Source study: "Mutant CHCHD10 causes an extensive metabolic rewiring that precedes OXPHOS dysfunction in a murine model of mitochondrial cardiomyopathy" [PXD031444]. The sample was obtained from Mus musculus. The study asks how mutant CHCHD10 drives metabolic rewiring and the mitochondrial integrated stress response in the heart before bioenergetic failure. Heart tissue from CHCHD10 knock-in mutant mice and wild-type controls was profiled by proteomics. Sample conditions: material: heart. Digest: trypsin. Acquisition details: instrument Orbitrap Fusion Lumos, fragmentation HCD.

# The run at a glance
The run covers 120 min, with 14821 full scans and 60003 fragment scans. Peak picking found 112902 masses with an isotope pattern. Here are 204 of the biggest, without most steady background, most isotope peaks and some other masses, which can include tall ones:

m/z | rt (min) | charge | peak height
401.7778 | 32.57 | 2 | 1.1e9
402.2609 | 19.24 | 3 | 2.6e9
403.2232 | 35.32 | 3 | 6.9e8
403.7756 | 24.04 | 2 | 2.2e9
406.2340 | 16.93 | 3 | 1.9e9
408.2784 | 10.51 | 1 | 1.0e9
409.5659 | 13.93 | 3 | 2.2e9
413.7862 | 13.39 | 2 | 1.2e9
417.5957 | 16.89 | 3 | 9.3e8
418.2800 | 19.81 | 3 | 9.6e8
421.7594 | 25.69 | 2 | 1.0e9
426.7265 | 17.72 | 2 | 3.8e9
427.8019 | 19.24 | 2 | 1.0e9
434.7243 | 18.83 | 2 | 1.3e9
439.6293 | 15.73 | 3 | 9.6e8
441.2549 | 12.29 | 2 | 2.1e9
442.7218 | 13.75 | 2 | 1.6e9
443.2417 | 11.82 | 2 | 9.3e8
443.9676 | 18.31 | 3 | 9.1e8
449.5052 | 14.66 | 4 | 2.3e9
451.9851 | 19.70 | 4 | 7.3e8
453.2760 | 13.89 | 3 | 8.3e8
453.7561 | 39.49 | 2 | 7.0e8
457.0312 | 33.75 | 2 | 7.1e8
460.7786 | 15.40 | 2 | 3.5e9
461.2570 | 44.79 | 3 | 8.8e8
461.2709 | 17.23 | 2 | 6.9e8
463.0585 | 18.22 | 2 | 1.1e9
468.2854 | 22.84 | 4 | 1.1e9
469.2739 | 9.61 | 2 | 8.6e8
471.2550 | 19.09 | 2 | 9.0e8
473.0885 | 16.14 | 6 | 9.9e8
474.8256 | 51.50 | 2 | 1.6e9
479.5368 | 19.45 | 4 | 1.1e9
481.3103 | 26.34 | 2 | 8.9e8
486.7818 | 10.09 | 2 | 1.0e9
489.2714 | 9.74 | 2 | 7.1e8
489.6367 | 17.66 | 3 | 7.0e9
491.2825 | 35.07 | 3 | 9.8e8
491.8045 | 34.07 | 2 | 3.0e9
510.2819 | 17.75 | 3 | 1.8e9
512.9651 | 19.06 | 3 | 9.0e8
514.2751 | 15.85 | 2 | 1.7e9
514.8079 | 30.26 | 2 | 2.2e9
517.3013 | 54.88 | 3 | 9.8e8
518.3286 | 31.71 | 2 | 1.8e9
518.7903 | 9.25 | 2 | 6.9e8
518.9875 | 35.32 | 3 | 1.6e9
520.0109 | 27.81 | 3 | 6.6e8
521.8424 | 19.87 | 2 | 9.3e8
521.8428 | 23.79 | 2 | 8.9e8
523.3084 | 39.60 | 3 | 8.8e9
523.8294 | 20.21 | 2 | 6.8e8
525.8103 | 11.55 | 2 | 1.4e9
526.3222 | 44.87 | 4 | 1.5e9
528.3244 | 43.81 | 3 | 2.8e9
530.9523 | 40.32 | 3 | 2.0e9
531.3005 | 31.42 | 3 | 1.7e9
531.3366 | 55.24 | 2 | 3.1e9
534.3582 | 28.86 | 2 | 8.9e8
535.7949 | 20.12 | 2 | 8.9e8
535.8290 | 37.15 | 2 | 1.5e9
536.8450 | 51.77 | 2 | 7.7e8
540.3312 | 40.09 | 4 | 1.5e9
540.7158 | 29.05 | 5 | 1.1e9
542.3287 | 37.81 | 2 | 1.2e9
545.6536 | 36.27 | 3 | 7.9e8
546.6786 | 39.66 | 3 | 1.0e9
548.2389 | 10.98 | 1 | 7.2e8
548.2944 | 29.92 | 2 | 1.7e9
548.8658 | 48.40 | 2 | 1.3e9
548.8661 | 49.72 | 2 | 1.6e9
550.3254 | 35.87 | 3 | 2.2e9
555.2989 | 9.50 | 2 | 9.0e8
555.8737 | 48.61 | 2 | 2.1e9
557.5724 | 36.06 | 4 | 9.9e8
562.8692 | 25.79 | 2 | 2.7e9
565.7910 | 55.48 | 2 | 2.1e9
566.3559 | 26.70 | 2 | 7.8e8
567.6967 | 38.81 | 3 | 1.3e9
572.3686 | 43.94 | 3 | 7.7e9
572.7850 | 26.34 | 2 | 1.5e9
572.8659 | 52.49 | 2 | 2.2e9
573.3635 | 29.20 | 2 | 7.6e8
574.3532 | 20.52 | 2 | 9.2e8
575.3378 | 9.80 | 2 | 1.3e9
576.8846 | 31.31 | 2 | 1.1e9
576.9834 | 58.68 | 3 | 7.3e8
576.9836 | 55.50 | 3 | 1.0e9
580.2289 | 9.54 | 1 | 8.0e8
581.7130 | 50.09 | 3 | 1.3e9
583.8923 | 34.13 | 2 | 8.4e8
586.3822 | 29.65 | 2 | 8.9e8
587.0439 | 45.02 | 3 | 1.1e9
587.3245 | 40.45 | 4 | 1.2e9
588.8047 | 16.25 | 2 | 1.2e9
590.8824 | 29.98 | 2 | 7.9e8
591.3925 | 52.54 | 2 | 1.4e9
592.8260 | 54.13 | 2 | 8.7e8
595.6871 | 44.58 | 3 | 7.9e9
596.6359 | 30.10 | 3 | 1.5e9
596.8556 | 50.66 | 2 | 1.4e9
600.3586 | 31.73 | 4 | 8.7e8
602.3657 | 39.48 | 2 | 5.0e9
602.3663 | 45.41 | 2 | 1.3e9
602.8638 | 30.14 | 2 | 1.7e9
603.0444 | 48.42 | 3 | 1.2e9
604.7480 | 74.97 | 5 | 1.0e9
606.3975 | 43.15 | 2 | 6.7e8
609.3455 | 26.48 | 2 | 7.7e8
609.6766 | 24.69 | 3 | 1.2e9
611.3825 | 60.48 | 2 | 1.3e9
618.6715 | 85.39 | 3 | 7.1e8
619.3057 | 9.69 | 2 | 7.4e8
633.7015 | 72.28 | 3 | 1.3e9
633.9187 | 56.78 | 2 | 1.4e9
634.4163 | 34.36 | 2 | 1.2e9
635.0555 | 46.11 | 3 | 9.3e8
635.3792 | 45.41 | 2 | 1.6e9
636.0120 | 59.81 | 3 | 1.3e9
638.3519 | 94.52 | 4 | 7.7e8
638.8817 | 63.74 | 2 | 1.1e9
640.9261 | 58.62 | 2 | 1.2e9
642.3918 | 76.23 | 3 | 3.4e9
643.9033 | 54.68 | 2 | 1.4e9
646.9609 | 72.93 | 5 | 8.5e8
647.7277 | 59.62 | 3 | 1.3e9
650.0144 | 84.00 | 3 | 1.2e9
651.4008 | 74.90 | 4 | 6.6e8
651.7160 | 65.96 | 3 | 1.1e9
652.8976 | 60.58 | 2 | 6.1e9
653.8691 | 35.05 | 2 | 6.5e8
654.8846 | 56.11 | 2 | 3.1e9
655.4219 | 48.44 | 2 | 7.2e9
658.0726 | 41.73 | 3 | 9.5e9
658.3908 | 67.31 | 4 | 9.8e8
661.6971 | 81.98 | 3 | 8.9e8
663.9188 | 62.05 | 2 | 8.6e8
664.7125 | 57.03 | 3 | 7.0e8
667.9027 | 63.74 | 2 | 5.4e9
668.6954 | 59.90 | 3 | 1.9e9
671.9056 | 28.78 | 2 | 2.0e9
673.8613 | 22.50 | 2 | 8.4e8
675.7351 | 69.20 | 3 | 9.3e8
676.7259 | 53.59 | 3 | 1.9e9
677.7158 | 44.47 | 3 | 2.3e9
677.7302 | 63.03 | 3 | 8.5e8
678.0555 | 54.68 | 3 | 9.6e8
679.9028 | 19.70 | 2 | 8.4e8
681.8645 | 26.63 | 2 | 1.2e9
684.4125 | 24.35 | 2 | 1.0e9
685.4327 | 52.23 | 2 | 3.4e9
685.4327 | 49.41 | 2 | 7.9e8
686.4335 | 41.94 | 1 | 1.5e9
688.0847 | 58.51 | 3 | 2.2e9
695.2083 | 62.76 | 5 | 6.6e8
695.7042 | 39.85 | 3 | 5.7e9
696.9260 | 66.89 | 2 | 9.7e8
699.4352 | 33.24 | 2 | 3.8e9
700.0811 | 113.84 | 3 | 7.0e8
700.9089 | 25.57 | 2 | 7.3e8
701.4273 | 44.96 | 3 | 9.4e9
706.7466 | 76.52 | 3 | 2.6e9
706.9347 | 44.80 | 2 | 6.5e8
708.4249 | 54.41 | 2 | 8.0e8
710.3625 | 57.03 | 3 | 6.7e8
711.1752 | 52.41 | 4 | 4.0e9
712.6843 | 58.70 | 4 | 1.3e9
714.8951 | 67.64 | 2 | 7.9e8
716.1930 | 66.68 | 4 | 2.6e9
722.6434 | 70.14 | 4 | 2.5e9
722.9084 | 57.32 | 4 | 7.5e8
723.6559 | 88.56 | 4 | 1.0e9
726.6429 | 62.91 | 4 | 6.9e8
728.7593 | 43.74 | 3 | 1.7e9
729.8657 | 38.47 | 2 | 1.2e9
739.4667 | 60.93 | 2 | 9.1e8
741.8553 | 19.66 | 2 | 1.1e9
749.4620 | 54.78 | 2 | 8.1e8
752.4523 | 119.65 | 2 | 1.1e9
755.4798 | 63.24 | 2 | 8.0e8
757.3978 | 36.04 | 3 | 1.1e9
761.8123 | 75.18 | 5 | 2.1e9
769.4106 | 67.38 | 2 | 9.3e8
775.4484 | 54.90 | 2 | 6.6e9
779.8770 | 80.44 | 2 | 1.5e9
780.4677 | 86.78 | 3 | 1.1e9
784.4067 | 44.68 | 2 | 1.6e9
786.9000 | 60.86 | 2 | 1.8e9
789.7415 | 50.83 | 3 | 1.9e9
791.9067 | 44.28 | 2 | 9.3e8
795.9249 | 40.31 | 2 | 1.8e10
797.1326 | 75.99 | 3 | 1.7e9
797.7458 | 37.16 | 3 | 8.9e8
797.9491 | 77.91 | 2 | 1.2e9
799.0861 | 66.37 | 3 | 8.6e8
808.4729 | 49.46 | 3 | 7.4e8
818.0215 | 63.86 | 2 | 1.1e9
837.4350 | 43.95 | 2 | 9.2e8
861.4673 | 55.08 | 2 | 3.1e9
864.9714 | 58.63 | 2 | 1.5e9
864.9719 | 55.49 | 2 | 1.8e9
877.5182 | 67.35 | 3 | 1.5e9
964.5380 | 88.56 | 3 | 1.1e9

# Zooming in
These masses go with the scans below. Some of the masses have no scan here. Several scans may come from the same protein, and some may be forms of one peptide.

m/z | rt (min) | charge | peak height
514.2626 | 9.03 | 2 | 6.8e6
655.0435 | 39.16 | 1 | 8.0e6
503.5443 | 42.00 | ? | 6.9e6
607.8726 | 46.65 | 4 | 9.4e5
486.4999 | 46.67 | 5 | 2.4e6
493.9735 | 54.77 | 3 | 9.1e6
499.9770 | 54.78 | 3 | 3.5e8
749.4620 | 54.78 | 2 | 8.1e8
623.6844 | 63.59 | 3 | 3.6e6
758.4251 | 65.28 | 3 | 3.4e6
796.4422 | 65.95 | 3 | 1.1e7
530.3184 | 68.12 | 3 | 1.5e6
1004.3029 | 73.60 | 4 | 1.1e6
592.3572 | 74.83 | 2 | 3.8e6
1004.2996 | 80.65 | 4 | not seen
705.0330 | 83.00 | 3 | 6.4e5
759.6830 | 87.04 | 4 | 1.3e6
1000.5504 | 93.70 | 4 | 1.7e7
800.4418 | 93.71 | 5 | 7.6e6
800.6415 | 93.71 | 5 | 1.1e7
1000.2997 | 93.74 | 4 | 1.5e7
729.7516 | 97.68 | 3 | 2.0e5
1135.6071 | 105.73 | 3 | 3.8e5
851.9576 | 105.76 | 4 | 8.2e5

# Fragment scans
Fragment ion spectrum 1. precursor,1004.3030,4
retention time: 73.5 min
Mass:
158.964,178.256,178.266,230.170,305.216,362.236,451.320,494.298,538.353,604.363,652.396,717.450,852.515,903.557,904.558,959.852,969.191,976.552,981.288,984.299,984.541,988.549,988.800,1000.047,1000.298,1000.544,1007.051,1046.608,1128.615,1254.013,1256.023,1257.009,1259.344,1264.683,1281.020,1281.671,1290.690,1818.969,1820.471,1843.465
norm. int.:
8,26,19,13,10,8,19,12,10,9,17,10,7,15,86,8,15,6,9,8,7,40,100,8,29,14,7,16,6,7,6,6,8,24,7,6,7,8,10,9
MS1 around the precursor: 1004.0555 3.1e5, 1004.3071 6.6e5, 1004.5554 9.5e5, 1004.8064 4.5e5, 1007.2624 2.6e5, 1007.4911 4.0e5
Putative peptide: [TMTpro]-GLEILTDM[Oxidation]SRPVQLSDRETLLNSATTSLNSK[TMTpro]
Confidence: very likely
Next best: none
From: T-complex protein 1 subunit delta (Cct4, P80315)
Annotated peaks: 1000.298 is prec-NH3(4+) M+1, 451.320 is y1, 652.396 is y3, 1046.608 is b7, 1000.544 is prec-NH3(4+) M+2, 717.450 is b4, 305.216 is tag ion, 538.353 is y2, 604.363 is b3, 1000.047 is prec-NH3(4+), 362.236 is b1, 852.515 is y5

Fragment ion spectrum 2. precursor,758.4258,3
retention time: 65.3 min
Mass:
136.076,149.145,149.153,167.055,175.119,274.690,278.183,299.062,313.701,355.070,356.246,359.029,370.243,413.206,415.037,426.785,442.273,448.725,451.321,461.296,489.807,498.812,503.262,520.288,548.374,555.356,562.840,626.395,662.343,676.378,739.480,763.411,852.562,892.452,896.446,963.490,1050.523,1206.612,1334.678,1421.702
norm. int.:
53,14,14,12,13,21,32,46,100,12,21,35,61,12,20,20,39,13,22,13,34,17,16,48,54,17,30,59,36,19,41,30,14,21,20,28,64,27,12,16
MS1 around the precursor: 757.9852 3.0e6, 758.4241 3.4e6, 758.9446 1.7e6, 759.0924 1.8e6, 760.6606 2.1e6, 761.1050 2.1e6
Putative peptide: [TMTpro]-HIAIISGAGVSAESGVPTFR
Confidence: near certain
Next best: none
From: NAD-dependent protein deacylase sirtuin-5, mitochondrial (Sirt5, Q8K2C6)
Annotated peaks: 313.701 is b3(2+), 1050.523 is y10, 370.243 is b4(2+), 626.395 is b3, 520.288 is y4, 739.480 is b4, 442.273 is b1, 489.807 is b7-H2O(2+), 278.183 is b2(2+), 562.840 is b9(2+), 763.411 is y7, 963.490 is y9, 1206.612 is y12, 892.452 is y8, 426.785 is b5(2+), 676.378 is y6, 498.812 is b7(2+), 555.356 is b2, 503.262 is y4-NH3, 1421.702 is y15, 852.562 is b5, 461.296 is b6-H2O(2+), 175.119 is y1, 1334.678 is y14

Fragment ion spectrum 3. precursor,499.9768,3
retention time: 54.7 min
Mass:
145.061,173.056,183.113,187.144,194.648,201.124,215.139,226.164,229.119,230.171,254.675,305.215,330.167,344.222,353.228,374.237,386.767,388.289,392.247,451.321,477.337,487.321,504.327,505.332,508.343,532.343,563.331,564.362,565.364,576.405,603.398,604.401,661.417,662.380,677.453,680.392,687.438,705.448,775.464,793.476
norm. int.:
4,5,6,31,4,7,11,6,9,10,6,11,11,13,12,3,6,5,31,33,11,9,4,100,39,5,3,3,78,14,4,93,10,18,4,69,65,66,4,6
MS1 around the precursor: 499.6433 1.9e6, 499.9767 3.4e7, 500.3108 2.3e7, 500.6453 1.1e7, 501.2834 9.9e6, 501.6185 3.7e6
Putative peptide: [TMTpro]-SLVTLDGGK[TMTpro]
Confidence: near certain
Next best: none
From: Fatty acid-binding protein, heart (Fabp3, P11404)
Annotated peaks: 505.332 is b2, 604.401 is b3, 565.364 is y3, 680.392 is y4, 705.448 is b4, 687.438 is b4-H2O, 508.343 is y2, 451.321 is y1, 392.247 is b1, 187.144 is int TL-CO, 662.380 is y4-H2O, 576.405 is a3, 477.337 is a2, 215.139 is int TL, 330.167 is int TLD, 305.215 is tag ion, 487.321 is b2-H2O, 229.119 is int LD, 201.124 is int VT, 183.113 is int VT-H2O, 793.476 is y5, 254.675 is y2(2+), 226.164 is y1(2+), 173.056 is int DG, 677.453 is a4, 145.061 is int DG-CO, 775.464 is y5-H2O

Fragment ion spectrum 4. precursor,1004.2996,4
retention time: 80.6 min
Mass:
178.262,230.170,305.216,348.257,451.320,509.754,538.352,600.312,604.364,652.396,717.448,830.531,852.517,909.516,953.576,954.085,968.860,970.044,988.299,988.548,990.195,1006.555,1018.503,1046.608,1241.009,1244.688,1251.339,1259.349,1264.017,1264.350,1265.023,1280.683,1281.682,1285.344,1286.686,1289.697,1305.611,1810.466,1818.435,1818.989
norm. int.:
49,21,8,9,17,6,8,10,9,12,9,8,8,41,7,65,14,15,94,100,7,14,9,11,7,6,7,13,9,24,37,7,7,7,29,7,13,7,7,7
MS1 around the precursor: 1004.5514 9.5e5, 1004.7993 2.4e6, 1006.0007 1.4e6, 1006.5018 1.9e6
Same precursor as scan 1, but 7 min later. Shared peaks include that scan's b3, b4, b7, y1, y2, y3 and y5.
Putative peptide: [TMTpro]-GLEILTDM[Oxidation]SRPVQLSDRETLLNSATTSLNSK[TMTpro]
Confidence: very likely
Next best: none
From: T-complex protein 1 subunit delta (Cct4, P80315)
Annotated peaks: 988.548 is prec-CH4SO(4+) M+1, 988.299 is prec-CH4SO(4+), 451.320 is y1, 970.044 is y15(2+), 652.396 is y3, 1046.608 is b7, 717.448 is b4, 604.364 is b3, 305.216 is tag ion, 830.531 is b5, 852.517 is y5, 538.352 is y2, 990.195 is y24(3+), 1289.697 is y21(2+), 1281.682 is b9 M+1, 1280.683 is b9

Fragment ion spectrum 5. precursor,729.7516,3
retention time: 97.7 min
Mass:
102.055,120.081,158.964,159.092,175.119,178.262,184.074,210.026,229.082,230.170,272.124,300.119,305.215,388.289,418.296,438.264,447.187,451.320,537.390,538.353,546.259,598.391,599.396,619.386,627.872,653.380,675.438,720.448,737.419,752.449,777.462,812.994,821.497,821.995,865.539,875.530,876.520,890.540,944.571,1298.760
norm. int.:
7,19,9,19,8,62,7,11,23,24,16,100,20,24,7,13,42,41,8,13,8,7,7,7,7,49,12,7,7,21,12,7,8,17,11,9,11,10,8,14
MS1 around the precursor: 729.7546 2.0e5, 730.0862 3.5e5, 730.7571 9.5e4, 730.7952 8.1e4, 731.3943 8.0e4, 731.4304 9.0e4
Putative peptide: [Acetyl]-ADAFVGTWK[TMTpro]LVDSK[TMTpro]
Confidence: near certain
Next best: none
From: Fatty acid-binding protein, heart (Fabp3, P11404)
Annotated peaks: 300.119 is b3, 653.380 is y3, 447.187 is b4, 451.320 is y1, 229.082 is b2, 752.449 is y4, 305.215 is tag ion, 120.081 is immonium F, 159.092 is immonium W, 821.995 is y9(2+) M+1, 272.124 is a3, 538.353 is y2, 777.462 is int GTWK[TMTpro], 865.539 is y5, 821.497 is y9(2+), 944.571 is y11(2+), 546.259 is b5, 619.386 is int WK[TMTpro]

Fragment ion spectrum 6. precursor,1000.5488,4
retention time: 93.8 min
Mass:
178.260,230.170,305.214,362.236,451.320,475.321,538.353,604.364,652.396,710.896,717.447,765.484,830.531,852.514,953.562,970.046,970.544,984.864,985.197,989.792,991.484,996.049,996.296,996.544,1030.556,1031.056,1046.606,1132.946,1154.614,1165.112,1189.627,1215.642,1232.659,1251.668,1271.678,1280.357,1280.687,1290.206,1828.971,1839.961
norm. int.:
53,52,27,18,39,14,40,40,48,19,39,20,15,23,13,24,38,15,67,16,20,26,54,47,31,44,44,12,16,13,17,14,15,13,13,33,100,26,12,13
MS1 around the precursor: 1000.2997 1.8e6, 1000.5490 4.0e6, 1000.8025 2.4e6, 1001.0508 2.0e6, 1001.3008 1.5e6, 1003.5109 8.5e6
Relative to scan 4, the neutral mass is about 15.00 Da lighter. Shared peaks include scan 4's b4, b5, b7, y1, y2, y3, y5 and y15(2+). Moved by the same mass, divided by the ion's charge: that scan's y24(3+) to 985.197.
Putative peptide: [TMTpro]-GLEILTDMSRPVQ[Deamidated]LSDRETLLNSATTSLNSK[TMTpro]
Confidence: toss-up
Next best: [TMTpro]-GLEILTDMSRPVQLSDRETLLNSATTSLNSK[TMTpro] with an M+1 precursor (long shot); [TMTpro]-GLEILTDMSRPVQLSDR[Deamidated]ETLLNSATTSLNSK[TMTpro] (long shot); [TMTpro]-GLEILTDMSRPVQLSDRETLLN[Deamidated]SATTSLNSK[TMTpro] (long shot)
From: T-complex protein 1 subunit delta (Cct4, P80315)
Annotated peaks for the first candidate: 1280.687 is b20(2+), 985.197 is y24(3+), 996.296 is prec-NH3(4+), 652.396 is y3, 996.544 is prec-NH3(4+) M+1, 1046.606 is b7, 1031.056 is b16(2+), 538.353 is y2, 604.364 is b3, 717.447 is b4, 451.320 is y1, 970.544 is y15(2+) M+1, 305.214 is tag ion, 1290.206 is y21(2+), 996.049 is prec-H2O(4+), 970.046 is y15(2+), 852.514 is y5, 765.484 is y4, 710.896 is b10(2+), 362.236 is b1, 1154.614 is b29(3+), 1232.659 is y20-H2O(2+), 830.531 is b5, 1215.642 is b19-NH3(2+), 475.321 is b2, 1271.678 is b20-H2O(2+), 1165.112 is b18-NH3(2+), 953.562 is y6

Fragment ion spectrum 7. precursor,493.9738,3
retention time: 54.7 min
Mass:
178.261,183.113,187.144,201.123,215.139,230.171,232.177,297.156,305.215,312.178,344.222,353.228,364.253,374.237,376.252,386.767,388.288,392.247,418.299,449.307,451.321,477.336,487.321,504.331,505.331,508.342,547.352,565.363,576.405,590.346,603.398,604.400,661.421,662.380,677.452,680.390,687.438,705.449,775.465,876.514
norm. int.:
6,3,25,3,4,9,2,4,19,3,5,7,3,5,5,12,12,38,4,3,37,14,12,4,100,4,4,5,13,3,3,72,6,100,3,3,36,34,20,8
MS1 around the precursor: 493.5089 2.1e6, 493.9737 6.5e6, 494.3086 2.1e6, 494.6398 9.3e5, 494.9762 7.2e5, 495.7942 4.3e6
Against scan 3, this peptide measures about 18.01 Da lighter. Shared peaks include that scan's b1, b2, b3, b4, y1, y2 and y3. Moved by the same mass: that scan's y4 to 662.380, y5 to 775.465.
Putative peptide: [TMTpro]-SLVTLD[Dehydrated]GGK[TMTpro]
Confidence: very likely
Next best: none
From: Fatty acid-binding protein, heart (Fabp3, P11404)
Annotated peaks: 505.331 is b2, 662.380 is y4, 604.400 is b3, 392.247 is b1, 451.321 is y1, 687.438 is b4-H2O, 705.449 is b4, 187.144 is int TL-CO, 775.465 is y5, 305.215 is tag ion, 477.336 is a2, 576.405 is a3, 487.321 is b2-H2O, 876.514 is y6, 565.363 is y3, 215.139 is int TL, 547.352 is y3-H2O, 508.342 is y2, 364.253 is a1, 183.113 is int VT-H2O, 677.452 is a4, 201.123 is int VT

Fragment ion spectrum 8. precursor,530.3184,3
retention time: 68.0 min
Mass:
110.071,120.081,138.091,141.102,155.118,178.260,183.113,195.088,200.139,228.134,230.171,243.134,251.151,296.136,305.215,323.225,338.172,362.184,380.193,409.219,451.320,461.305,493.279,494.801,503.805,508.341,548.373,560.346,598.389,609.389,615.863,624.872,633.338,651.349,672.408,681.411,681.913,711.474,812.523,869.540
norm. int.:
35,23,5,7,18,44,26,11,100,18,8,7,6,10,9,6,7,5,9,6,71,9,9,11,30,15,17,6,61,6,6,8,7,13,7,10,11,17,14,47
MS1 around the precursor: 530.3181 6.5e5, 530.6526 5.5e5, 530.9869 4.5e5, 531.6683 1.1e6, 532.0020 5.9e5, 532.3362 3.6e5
Putative peptide: NLLEIHGTLFK[TMTpro]
Confidence: near certain
Next best: none
From: NAD-dependent protein deacylase sirtuin-5, mitochondrial (Sirt5, Q8K2C6)
Annotated peaks: 200.139 is a2, 451.320 is y1, 598.389 is y2, 869.540 is y5, 110.071 is immonium H, 503.805 is y6(2+), 120.081 is immonium F, 228.134 is b2, 711.474 is y3, 812.523 is y4, 681.913 is y9(2+) M+1, 494.801 is y6-H2O(2+), 195.088 is int HG, 681.411 is y9(2+), 296.136 is int HGT, 493.279 is int LEIH, 305.215 is tag ion, 380.193 is int EIH, 624.872 is y8(2+), 243.134 is int LE, 672.408 is y9-H2O(2+), 409.219 is int IHGT, 251.151 is int IH, 615.863 is y8-H2O(2+), 560.346 is y7(2+), 362.184 is int EIH-H2O

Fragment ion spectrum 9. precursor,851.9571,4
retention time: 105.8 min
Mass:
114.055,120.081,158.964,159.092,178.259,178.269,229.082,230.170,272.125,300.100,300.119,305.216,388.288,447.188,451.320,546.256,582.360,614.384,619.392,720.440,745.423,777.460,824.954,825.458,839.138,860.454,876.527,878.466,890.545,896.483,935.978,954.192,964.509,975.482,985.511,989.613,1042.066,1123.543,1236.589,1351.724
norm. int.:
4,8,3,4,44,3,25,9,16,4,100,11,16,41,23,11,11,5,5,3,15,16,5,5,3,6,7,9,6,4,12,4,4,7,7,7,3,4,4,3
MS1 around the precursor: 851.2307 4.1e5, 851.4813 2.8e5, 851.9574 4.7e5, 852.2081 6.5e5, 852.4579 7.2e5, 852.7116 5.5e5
Relative to scan 5, the neutral mass is about 1217.57 Da heavier. The peaks in common include that scan's b2, b3, b4, b5 and y1.
Putative peptide: [Acetyl]-ADAFVGTWK[TMTpro]LVDSK[TMTpro]NFDDYMK[TMTpro]
Confidence: near certain
Next best: none
From: Fatty acid-binding protein, heart (Fabp3, P11404)
Annotated peaks: 300.119 is b3, 447.188 is b4, 229.082 is b2, 451.320 is y1, 777.460 is int GTWK[TMTpro], 272.125 is a3, 745.423 is y3, 935.978 is y10(2+), 305.216 is tag ion, 546.256 is b5, 582.360 is y2, 878.466 is y9(2+), 120.081 is immonium F, 975.482 is y5, 985.511 is y11(2+), 860.454 is y4, 619.392 is int WK[TMTpro], 114.055 is b1, 159.092 is immonium W, 1236.589 is y7, 839.138 is y13(3+), 720.440 is int TWK[TMTpro]

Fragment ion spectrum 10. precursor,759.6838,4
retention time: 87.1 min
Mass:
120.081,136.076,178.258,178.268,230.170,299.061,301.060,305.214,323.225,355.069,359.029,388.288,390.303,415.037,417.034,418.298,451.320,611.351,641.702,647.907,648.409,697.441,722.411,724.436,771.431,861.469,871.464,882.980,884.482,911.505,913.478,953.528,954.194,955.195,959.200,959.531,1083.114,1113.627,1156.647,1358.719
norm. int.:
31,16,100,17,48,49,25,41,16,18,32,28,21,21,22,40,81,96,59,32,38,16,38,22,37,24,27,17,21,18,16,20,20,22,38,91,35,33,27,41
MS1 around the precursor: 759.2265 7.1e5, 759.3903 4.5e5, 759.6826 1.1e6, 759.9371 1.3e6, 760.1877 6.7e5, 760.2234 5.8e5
Putative peptide: [TMTpro]-IMVVK[TMTpro]DVEREDIEFIC[Carbamidomethyl]K[TMTpro]
Confidence: near certain
Next best: none
From: T-complex protein 1 subunit delta (Cct4, P80315)
Annotated peaks: 611.351 is y2, 451.320 is y1, 641.702 is b11(3+), 305.214 is tag ion, 418.298 is b1, 722.411 is b13(3+), 648.409 is b3, 771.431 is b14(3+), 1083.114 is b13(2+), 1113.627 is y6, 647.907 is b6(2+), 120.081 is immonium F, 1156.647 is b14(2+), 871.464 is y11(2+), 724.436 is y3, 390.303 is a1, 953.528 is b11-NH3(2+), 697.441 is b7(2+)

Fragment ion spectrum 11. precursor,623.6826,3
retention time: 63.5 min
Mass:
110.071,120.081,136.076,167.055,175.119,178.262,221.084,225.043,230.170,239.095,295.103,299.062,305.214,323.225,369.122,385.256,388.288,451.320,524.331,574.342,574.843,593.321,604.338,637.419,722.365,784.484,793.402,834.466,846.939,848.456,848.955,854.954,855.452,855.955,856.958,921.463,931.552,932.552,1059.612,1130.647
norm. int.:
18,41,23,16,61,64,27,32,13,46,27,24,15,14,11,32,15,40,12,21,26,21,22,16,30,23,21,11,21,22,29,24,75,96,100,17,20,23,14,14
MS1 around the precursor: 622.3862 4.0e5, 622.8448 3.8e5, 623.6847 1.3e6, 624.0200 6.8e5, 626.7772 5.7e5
Putative peptide: [TMTpro]-SNSEAQFFLRPLR
Confidence: near certain
Next best: none
From: Contactin-associated protein 1 (Cntnap1, O54991)
Annotated peaks: 175.119 is y1, 120.081 is immonium F, 385.256 is y3, 722.365 is b4, 574.843 is y9(2+) M+1, 784.484 is y6-NH3, 793.402 is b5, 574.342 is y9(2+), 593.321 is b3, 931.552 is y7-NH3, 921.463 is b6, 637.419 is y5-NH3, 305.214 is tag ion, 1130.647 is y9-NH3, 1059.612 is y8-NH3, 524.331 is y4-NH3

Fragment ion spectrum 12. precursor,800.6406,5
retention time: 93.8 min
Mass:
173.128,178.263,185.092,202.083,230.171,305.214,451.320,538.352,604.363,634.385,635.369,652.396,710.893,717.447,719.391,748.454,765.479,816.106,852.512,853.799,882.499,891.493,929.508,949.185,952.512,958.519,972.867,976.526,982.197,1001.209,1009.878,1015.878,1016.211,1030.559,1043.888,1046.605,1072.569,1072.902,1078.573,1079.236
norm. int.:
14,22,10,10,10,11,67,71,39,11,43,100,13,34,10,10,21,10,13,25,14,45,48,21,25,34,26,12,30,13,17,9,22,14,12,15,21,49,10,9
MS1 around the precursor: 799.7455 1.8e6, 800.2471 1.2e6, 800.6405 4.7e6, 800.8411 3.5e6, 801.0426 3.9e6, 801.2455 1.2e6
Putative peptide: [TMTpro]-GLEILTDMSRPVQLSDRETLLNSATTSLNSK[TMTpro] with an M+1 precursor
Confidence: long shot
Next best: [TMTpro]-GLEILTDMSRPVQLSDRETLLN[Deamidated]SATTSLNSK[TMTpro] (long shot); [TMTpro]-GLEILTDMSRPVQLSDR[Deamidated]ETLLNSATTSLNSK[TMTpro] (long shot)
From: T-complex protein 1 subunit delta (Cct4, P80315), if the peptide is right
Annotated peaks for the first candidate: 652.396 is y3, 538.352 is y2, 451.320 is y1, 891.493 is b21(3+), 635.369 is y3-NH3, 604.363 is b3, 717.447 is b4, 958.519 is b23(3+), 982.197 is b24(3+), 853.799 is b20(3+), 1016.211 is b25(3+) M+1, 765.479 is y4, 1046.605 is b7, 1030.559 is b16(2+), 852.512 is y5, 710.893 is b10(2+), 634.385 is y3-H2O, 305.214 is tag ion, 1078.573 is b27(3+), 816.106 is b19(3+), 748.454 is y4-NH3, 202.083 is int NS, 1015.878 is b25(3+)

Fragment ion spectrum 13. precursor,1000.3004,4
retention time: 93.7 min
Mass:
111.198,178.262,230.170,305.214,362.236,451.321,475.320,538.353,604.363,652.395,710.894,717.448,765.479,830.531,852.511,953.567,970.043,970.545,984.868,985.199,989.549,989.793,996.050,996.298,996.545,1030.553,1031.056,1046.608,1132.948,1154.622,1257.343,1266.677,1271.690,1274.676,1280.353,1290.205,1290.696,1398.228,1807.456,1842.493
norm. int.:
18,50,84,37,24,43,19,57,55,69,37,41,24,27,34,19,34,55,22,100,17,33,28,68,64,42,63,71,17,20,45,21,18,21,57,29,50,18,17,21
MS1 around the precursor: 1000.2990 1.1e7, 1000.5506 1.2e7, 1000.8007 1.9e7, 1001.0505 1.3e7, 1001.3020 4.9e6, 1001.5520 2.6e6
Against scan 4, this peptide measures about 16.00 Da lighter. Recurring here: that scan's b4, b5, b7, y1, y2, y3, y5 and y15(2+). Shifted by that mass, divided by the ion's charge: scan 4's y24(3+) to 984.868.
Putative peptide: [TMTpro]-GLEILTDMSRPVQLSDRETLLNSATTSLNSK[TMTpro]
Confidence: very likely
Next best: none
From: T-complex protein 1 subunit delta (Cct4, P80315)
Annotated peaks: 1046.608 is b7, 652.395 is y3, 996.298 is prec-NH3(4+) M+1, 996.545 is prec-NH3(4+) M+2, 1031.056 is b16(2+) M+1, 538.353 is y2, 604.363 is b3, 970.545 is y15(2+) M+1, 451.321 is y1, 1030.553 is b16(2+), 717.448 is b4, 710.894 is b10(2+), 305.214 is tag ion, 970.043 is y15(2+), 852.511 is y5, 996.050 is prec-NH3(4+), 830.531 is b5, 765.479 is y4, 362.236 is b1, 984.868 is y24(3+), 475.320 is b2, 953.567 is y6, 1271.690 is b20-NH3(2+)

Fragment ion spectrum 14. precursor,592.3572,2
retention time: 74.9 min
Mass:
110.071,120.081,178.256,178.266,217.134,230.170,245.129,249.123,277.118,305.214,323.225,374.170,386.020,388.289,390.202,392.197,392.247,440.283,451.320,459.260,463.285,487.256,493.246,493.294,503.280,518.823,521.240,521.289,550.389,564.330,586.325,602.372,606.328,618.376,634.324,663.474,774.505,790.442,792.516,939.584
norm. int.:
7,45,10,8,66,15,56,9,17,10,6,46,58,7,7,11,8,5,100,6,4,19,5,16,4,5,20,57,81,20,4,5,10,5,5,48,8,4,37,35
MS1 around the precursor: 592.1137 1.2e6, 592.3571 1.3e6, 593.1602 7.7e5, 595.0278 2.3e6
Putative peptide: FPFELVK[TMTpro]
Confidence: very likely
Next best: FPFEIVK[TMTpro] (long shot)
From: Dynamin-1 (Dnm1, P39053) (or a close relative)
Annotated peaks for the first candidate: 451.320 is y1, 550.389 is y2, 217.134 is a2, 245.129 is b2, 663.474 is y3, 374.170 is int PFE, 120.081 is immonium F, 792.516 is y4, 939.584 is y5, 521.240 is b4, 487.256 is int PFEL, 277.118 is int FE, 392.197 is b3, 305.214 is tag ion, 606.328 is a5, 249.123 is int FE-CO, 774.505 is y4-H2O, 390.202 is int FEL, 493.246 is a4, 518.823 is y6(2+), 634.324 is b5, 586.325 is int PFELV

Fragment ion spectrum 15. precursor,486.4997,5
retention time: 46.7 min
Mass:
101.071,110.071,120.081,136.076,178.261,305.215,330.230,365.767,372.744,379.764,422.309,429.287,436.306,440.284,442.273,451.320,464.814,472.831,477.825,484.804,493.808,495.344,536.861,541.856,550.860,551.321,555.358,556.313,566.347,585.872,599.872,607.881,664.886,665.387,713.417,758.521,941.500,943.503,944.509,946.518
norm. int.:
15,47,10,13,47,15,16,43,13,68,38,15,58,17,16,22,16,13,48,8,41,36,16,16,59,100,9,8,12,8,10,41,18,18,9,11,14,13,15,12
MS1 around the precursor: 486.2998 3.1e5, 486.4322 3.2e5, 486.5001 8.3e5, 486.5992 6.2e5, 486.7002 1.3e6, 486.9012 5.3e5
Putative peptide: [TMTpro]-RVVVITQNIDELHRK[TMTpro]
Confidence: near certain
Next best: none
From: NAD-dependent protein deacylase sirtuin-5, mitochondrial (Sirt5, Q8K2C6)
Annotated peaks: 551.321 is y6(2+), 379.764 is b4(2+), 550.860 is b7(2+), 436.306 is b5(2+), 477.825 is b6-H2O(2+), 110.071 is immonium H, 493.808 is y5(2+), 607.881 is b8(2+), 451.320 is y1, 665.387 is y8(2+) M+1, 664.886 is y8(2+), 541.856 is b7-H2O(2+), 330.230 is b3(2+), 101.071 is immonium Q, 429.287 is y4(2+), 305.215 is tag ion, 372.744 is y3(2+), 758.521 is b4, 713.417 is b10-NH3(2+), 484.804 is y5-H2O(2+)

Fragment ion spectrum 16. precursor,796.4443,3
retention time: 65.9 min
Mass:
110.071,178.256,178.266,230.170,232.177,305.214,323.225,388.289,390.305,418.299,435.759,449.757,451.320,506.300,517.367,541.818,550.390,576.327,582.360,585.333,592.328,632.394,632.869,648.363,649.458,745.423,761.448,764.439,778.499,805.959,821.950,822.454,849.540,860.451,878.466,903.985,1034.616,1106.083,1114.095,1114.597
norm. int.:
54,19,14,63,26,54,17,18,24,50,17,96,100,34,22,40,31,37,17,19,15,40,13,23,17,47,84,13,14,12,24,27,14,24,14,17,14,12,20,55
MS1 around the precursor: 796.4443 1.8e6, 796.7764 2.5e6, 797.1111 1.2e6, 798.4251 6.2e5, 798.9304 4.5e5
Against scan 9, this peptide measures about 1017.49 Da lighter. Recurring here: scan 9's y1, y2, y3, y4 and y9(2+).
Putative peptide: [TMTpro]-LVDSK[TMTpro]NFDDYMK[TMTpro]
Confidence: near certain
Next best: none
From: Fatty acid-binding protein, heart (Fabp3, P11404)
Annotated peaks: 451.320 is y1, 305.214 is tag ion, 418.299 is b1, 745.423 is y3, 632.394 is b3, 822.454 is b9(2+) M+1, 860.451 is y4, 821.950 is b9(2+), 390.305 is a1, 517.367 is b2, 582.360 is y2, 878.466 is y9(2+), 764.439 is b8(2+)

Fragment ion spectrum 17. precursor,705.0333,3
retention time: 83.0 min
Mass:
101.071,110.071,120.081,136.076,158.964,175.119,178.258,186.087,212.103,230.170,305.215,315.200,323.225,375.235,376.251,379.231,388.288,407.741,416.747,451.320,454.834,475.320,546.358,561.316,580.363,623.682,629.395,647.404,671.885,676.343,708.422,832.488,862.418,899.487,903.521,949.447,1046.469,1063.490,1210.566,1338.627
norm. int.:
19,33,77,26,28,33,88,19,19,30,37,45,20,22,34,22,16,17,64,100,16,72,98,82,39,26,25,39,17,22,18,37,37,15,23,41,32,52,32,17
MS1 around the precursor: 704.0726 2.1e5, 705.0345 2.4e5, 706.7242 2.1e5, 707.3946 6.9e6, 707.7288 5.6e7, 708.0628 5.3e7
Putative peptide: [TMTpro]-AVATQGAFNSWDWVTR
Confidence: near certain
Next best: none
From: Contactin-associated protein 1 (Cntnap1, O54991)
Annotated peaks: 546.358 is b3, 561.316 is y4, 120.081 is immonium F, 475.320 is b2, 1063.490 is y8, 949.447 is y7, 647.404 is b4, 832.488 is b6, 305.215 is tag ion, 862.418 is y6, 376.251 is b1, 175.119 is y1, 1046.469 is y8-NH3, 1210.566 is y9, 629.395 is b4-H2O, 903.521 is b7, 676.343 is y5, 375.235 is y3, 101.071 is immonium Q, 186.087 is int QG, 1338.627 is y11

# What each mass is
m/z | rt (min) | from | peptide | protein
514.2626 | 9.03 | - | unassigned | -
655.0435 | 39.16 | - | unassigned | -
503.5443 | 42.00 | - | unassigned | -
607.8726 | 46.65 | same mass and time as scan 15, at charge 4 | [TMTpro]-RVVVITQNIDELHRK[TMTpro] | Sirt5
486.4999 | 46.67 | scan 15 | [TMTpro]-RVVVITQNIDELHRK[TMTpro] | Sirt5
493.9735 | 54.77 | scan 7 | [TMTpro]-SLVTLD[Dehydrated]GGK[TMTpro] | Fabp3
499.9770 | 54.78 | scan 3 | [TMTpro]-SLVTLDGGK[TMTpro] | Fabp3
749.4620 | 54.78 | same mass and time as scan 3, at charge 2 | [TMTpro]-SLVTLDGGK[TMTpro] | Fabp3
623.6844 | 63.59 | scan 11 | [TMTpro]-SNSEAQFFLRPLR | Cntnap1
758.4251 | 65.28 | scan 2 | [TMTpro]-HIAIISGAGVSAESGVPTFR | Sirt5
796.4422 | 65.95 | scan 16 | [TMTpro]-LVDSK[TMTpro]NFDDYMK[TMTpro] | Fabp3
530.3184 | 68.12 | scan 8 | NLLEIHGTLFK[TMTpro] | Sirt5
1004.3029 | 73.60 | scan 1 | [TMTpro]-GLEILTDM[Oxidation]SRPVQLSDRETLLNSATTSLNSK[TMTpro] | Cct4
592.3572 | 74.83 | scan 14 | FPFELVK[TMTpro] | Dnm1 (or a close relative)
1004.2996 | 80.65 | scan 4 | [TMTpro]-GLEILTDM[Oxidation]SRPVQLSDRETLLNSATTSLNSK[TMTpro] | Cct4
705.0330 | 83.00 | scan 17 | [TMTpro]-AVATQGAFNSWDWVTR | Cntnap1
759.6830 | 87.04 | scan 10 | [TMTpro]-IMVVK[TMTpro]DVEREDIEFIC[Carbamidomethyl]K[TMTpro] | Cct4
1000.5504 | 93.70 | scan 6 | [TMTpro]-GLEILTDMSRPVQ[Deamidated]LSDRETLLNSATTSLNSK[TMTpro] (modification uncertain) | Cct4
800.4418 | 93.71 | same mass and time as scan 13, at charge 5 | [TMTpro]-GLEILTDMSRPVQLSDRETLLNSATTSLNSK[TMTpro] | Cct4
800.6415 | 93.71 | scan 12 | [TMTpro]-GLEILTDMSRPVQLSDRETLLNSATTSLNSK[TMTpro] with an M+1 precursor (only a guess) | Cct4, if the peptide is right
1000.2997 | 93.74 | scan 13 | [TMTpro]-GLEILTDMSRPVQLSDRETLLNSATTSLNSK[TMTpro] | Cct4
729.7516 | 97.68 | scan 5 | [Acetyl]-ADAFVGTWK[TMTpro]LVDSK[TMTpro] | Fabp3
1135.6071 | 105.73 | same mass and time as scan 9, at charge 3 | [Acetyl]-ADAFVGTWK[TMTpro]LVDSK[TMTpro]NFDDYMK[TMTpro] | Fabp3
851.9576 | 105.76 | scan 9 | [Acetyl]-ADAFVGTWK[TMTpro]LVDSK[TMTpro]NFDDYMK[TMTpro] | Fabp3

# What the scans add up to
- Scans 1, 4, 6, 10 and 13: 2 peptides of T-complex protein 1 subunit delta (Cct4, P80315). These scans cover residues 144-174 and 322-338 of its 539 residues. Scan 12 may belong here too.
- Scans 2, 8 and 15: 3 peptides of NAD-dependent protein deacylase sirtuin-5, mitochondrial (Sirt5, Q8K2C6). These scans cover residues 52-71, 134-148 and 153-163 of its 310 residues.
- Scans 3, 5, 7, 9 and 16: 4 peptides of Fatty acid-binding protein, heart (Fabp3, P11404). These scans cover residues 2-22 and 83-91 of its 133 residues.
- Scans 11 and 17: 2 peptides of Contactin-associated protein 1 (Cntnap1, O54991). These scans cover residues 85-100 and 766-778 of its 1385 residues.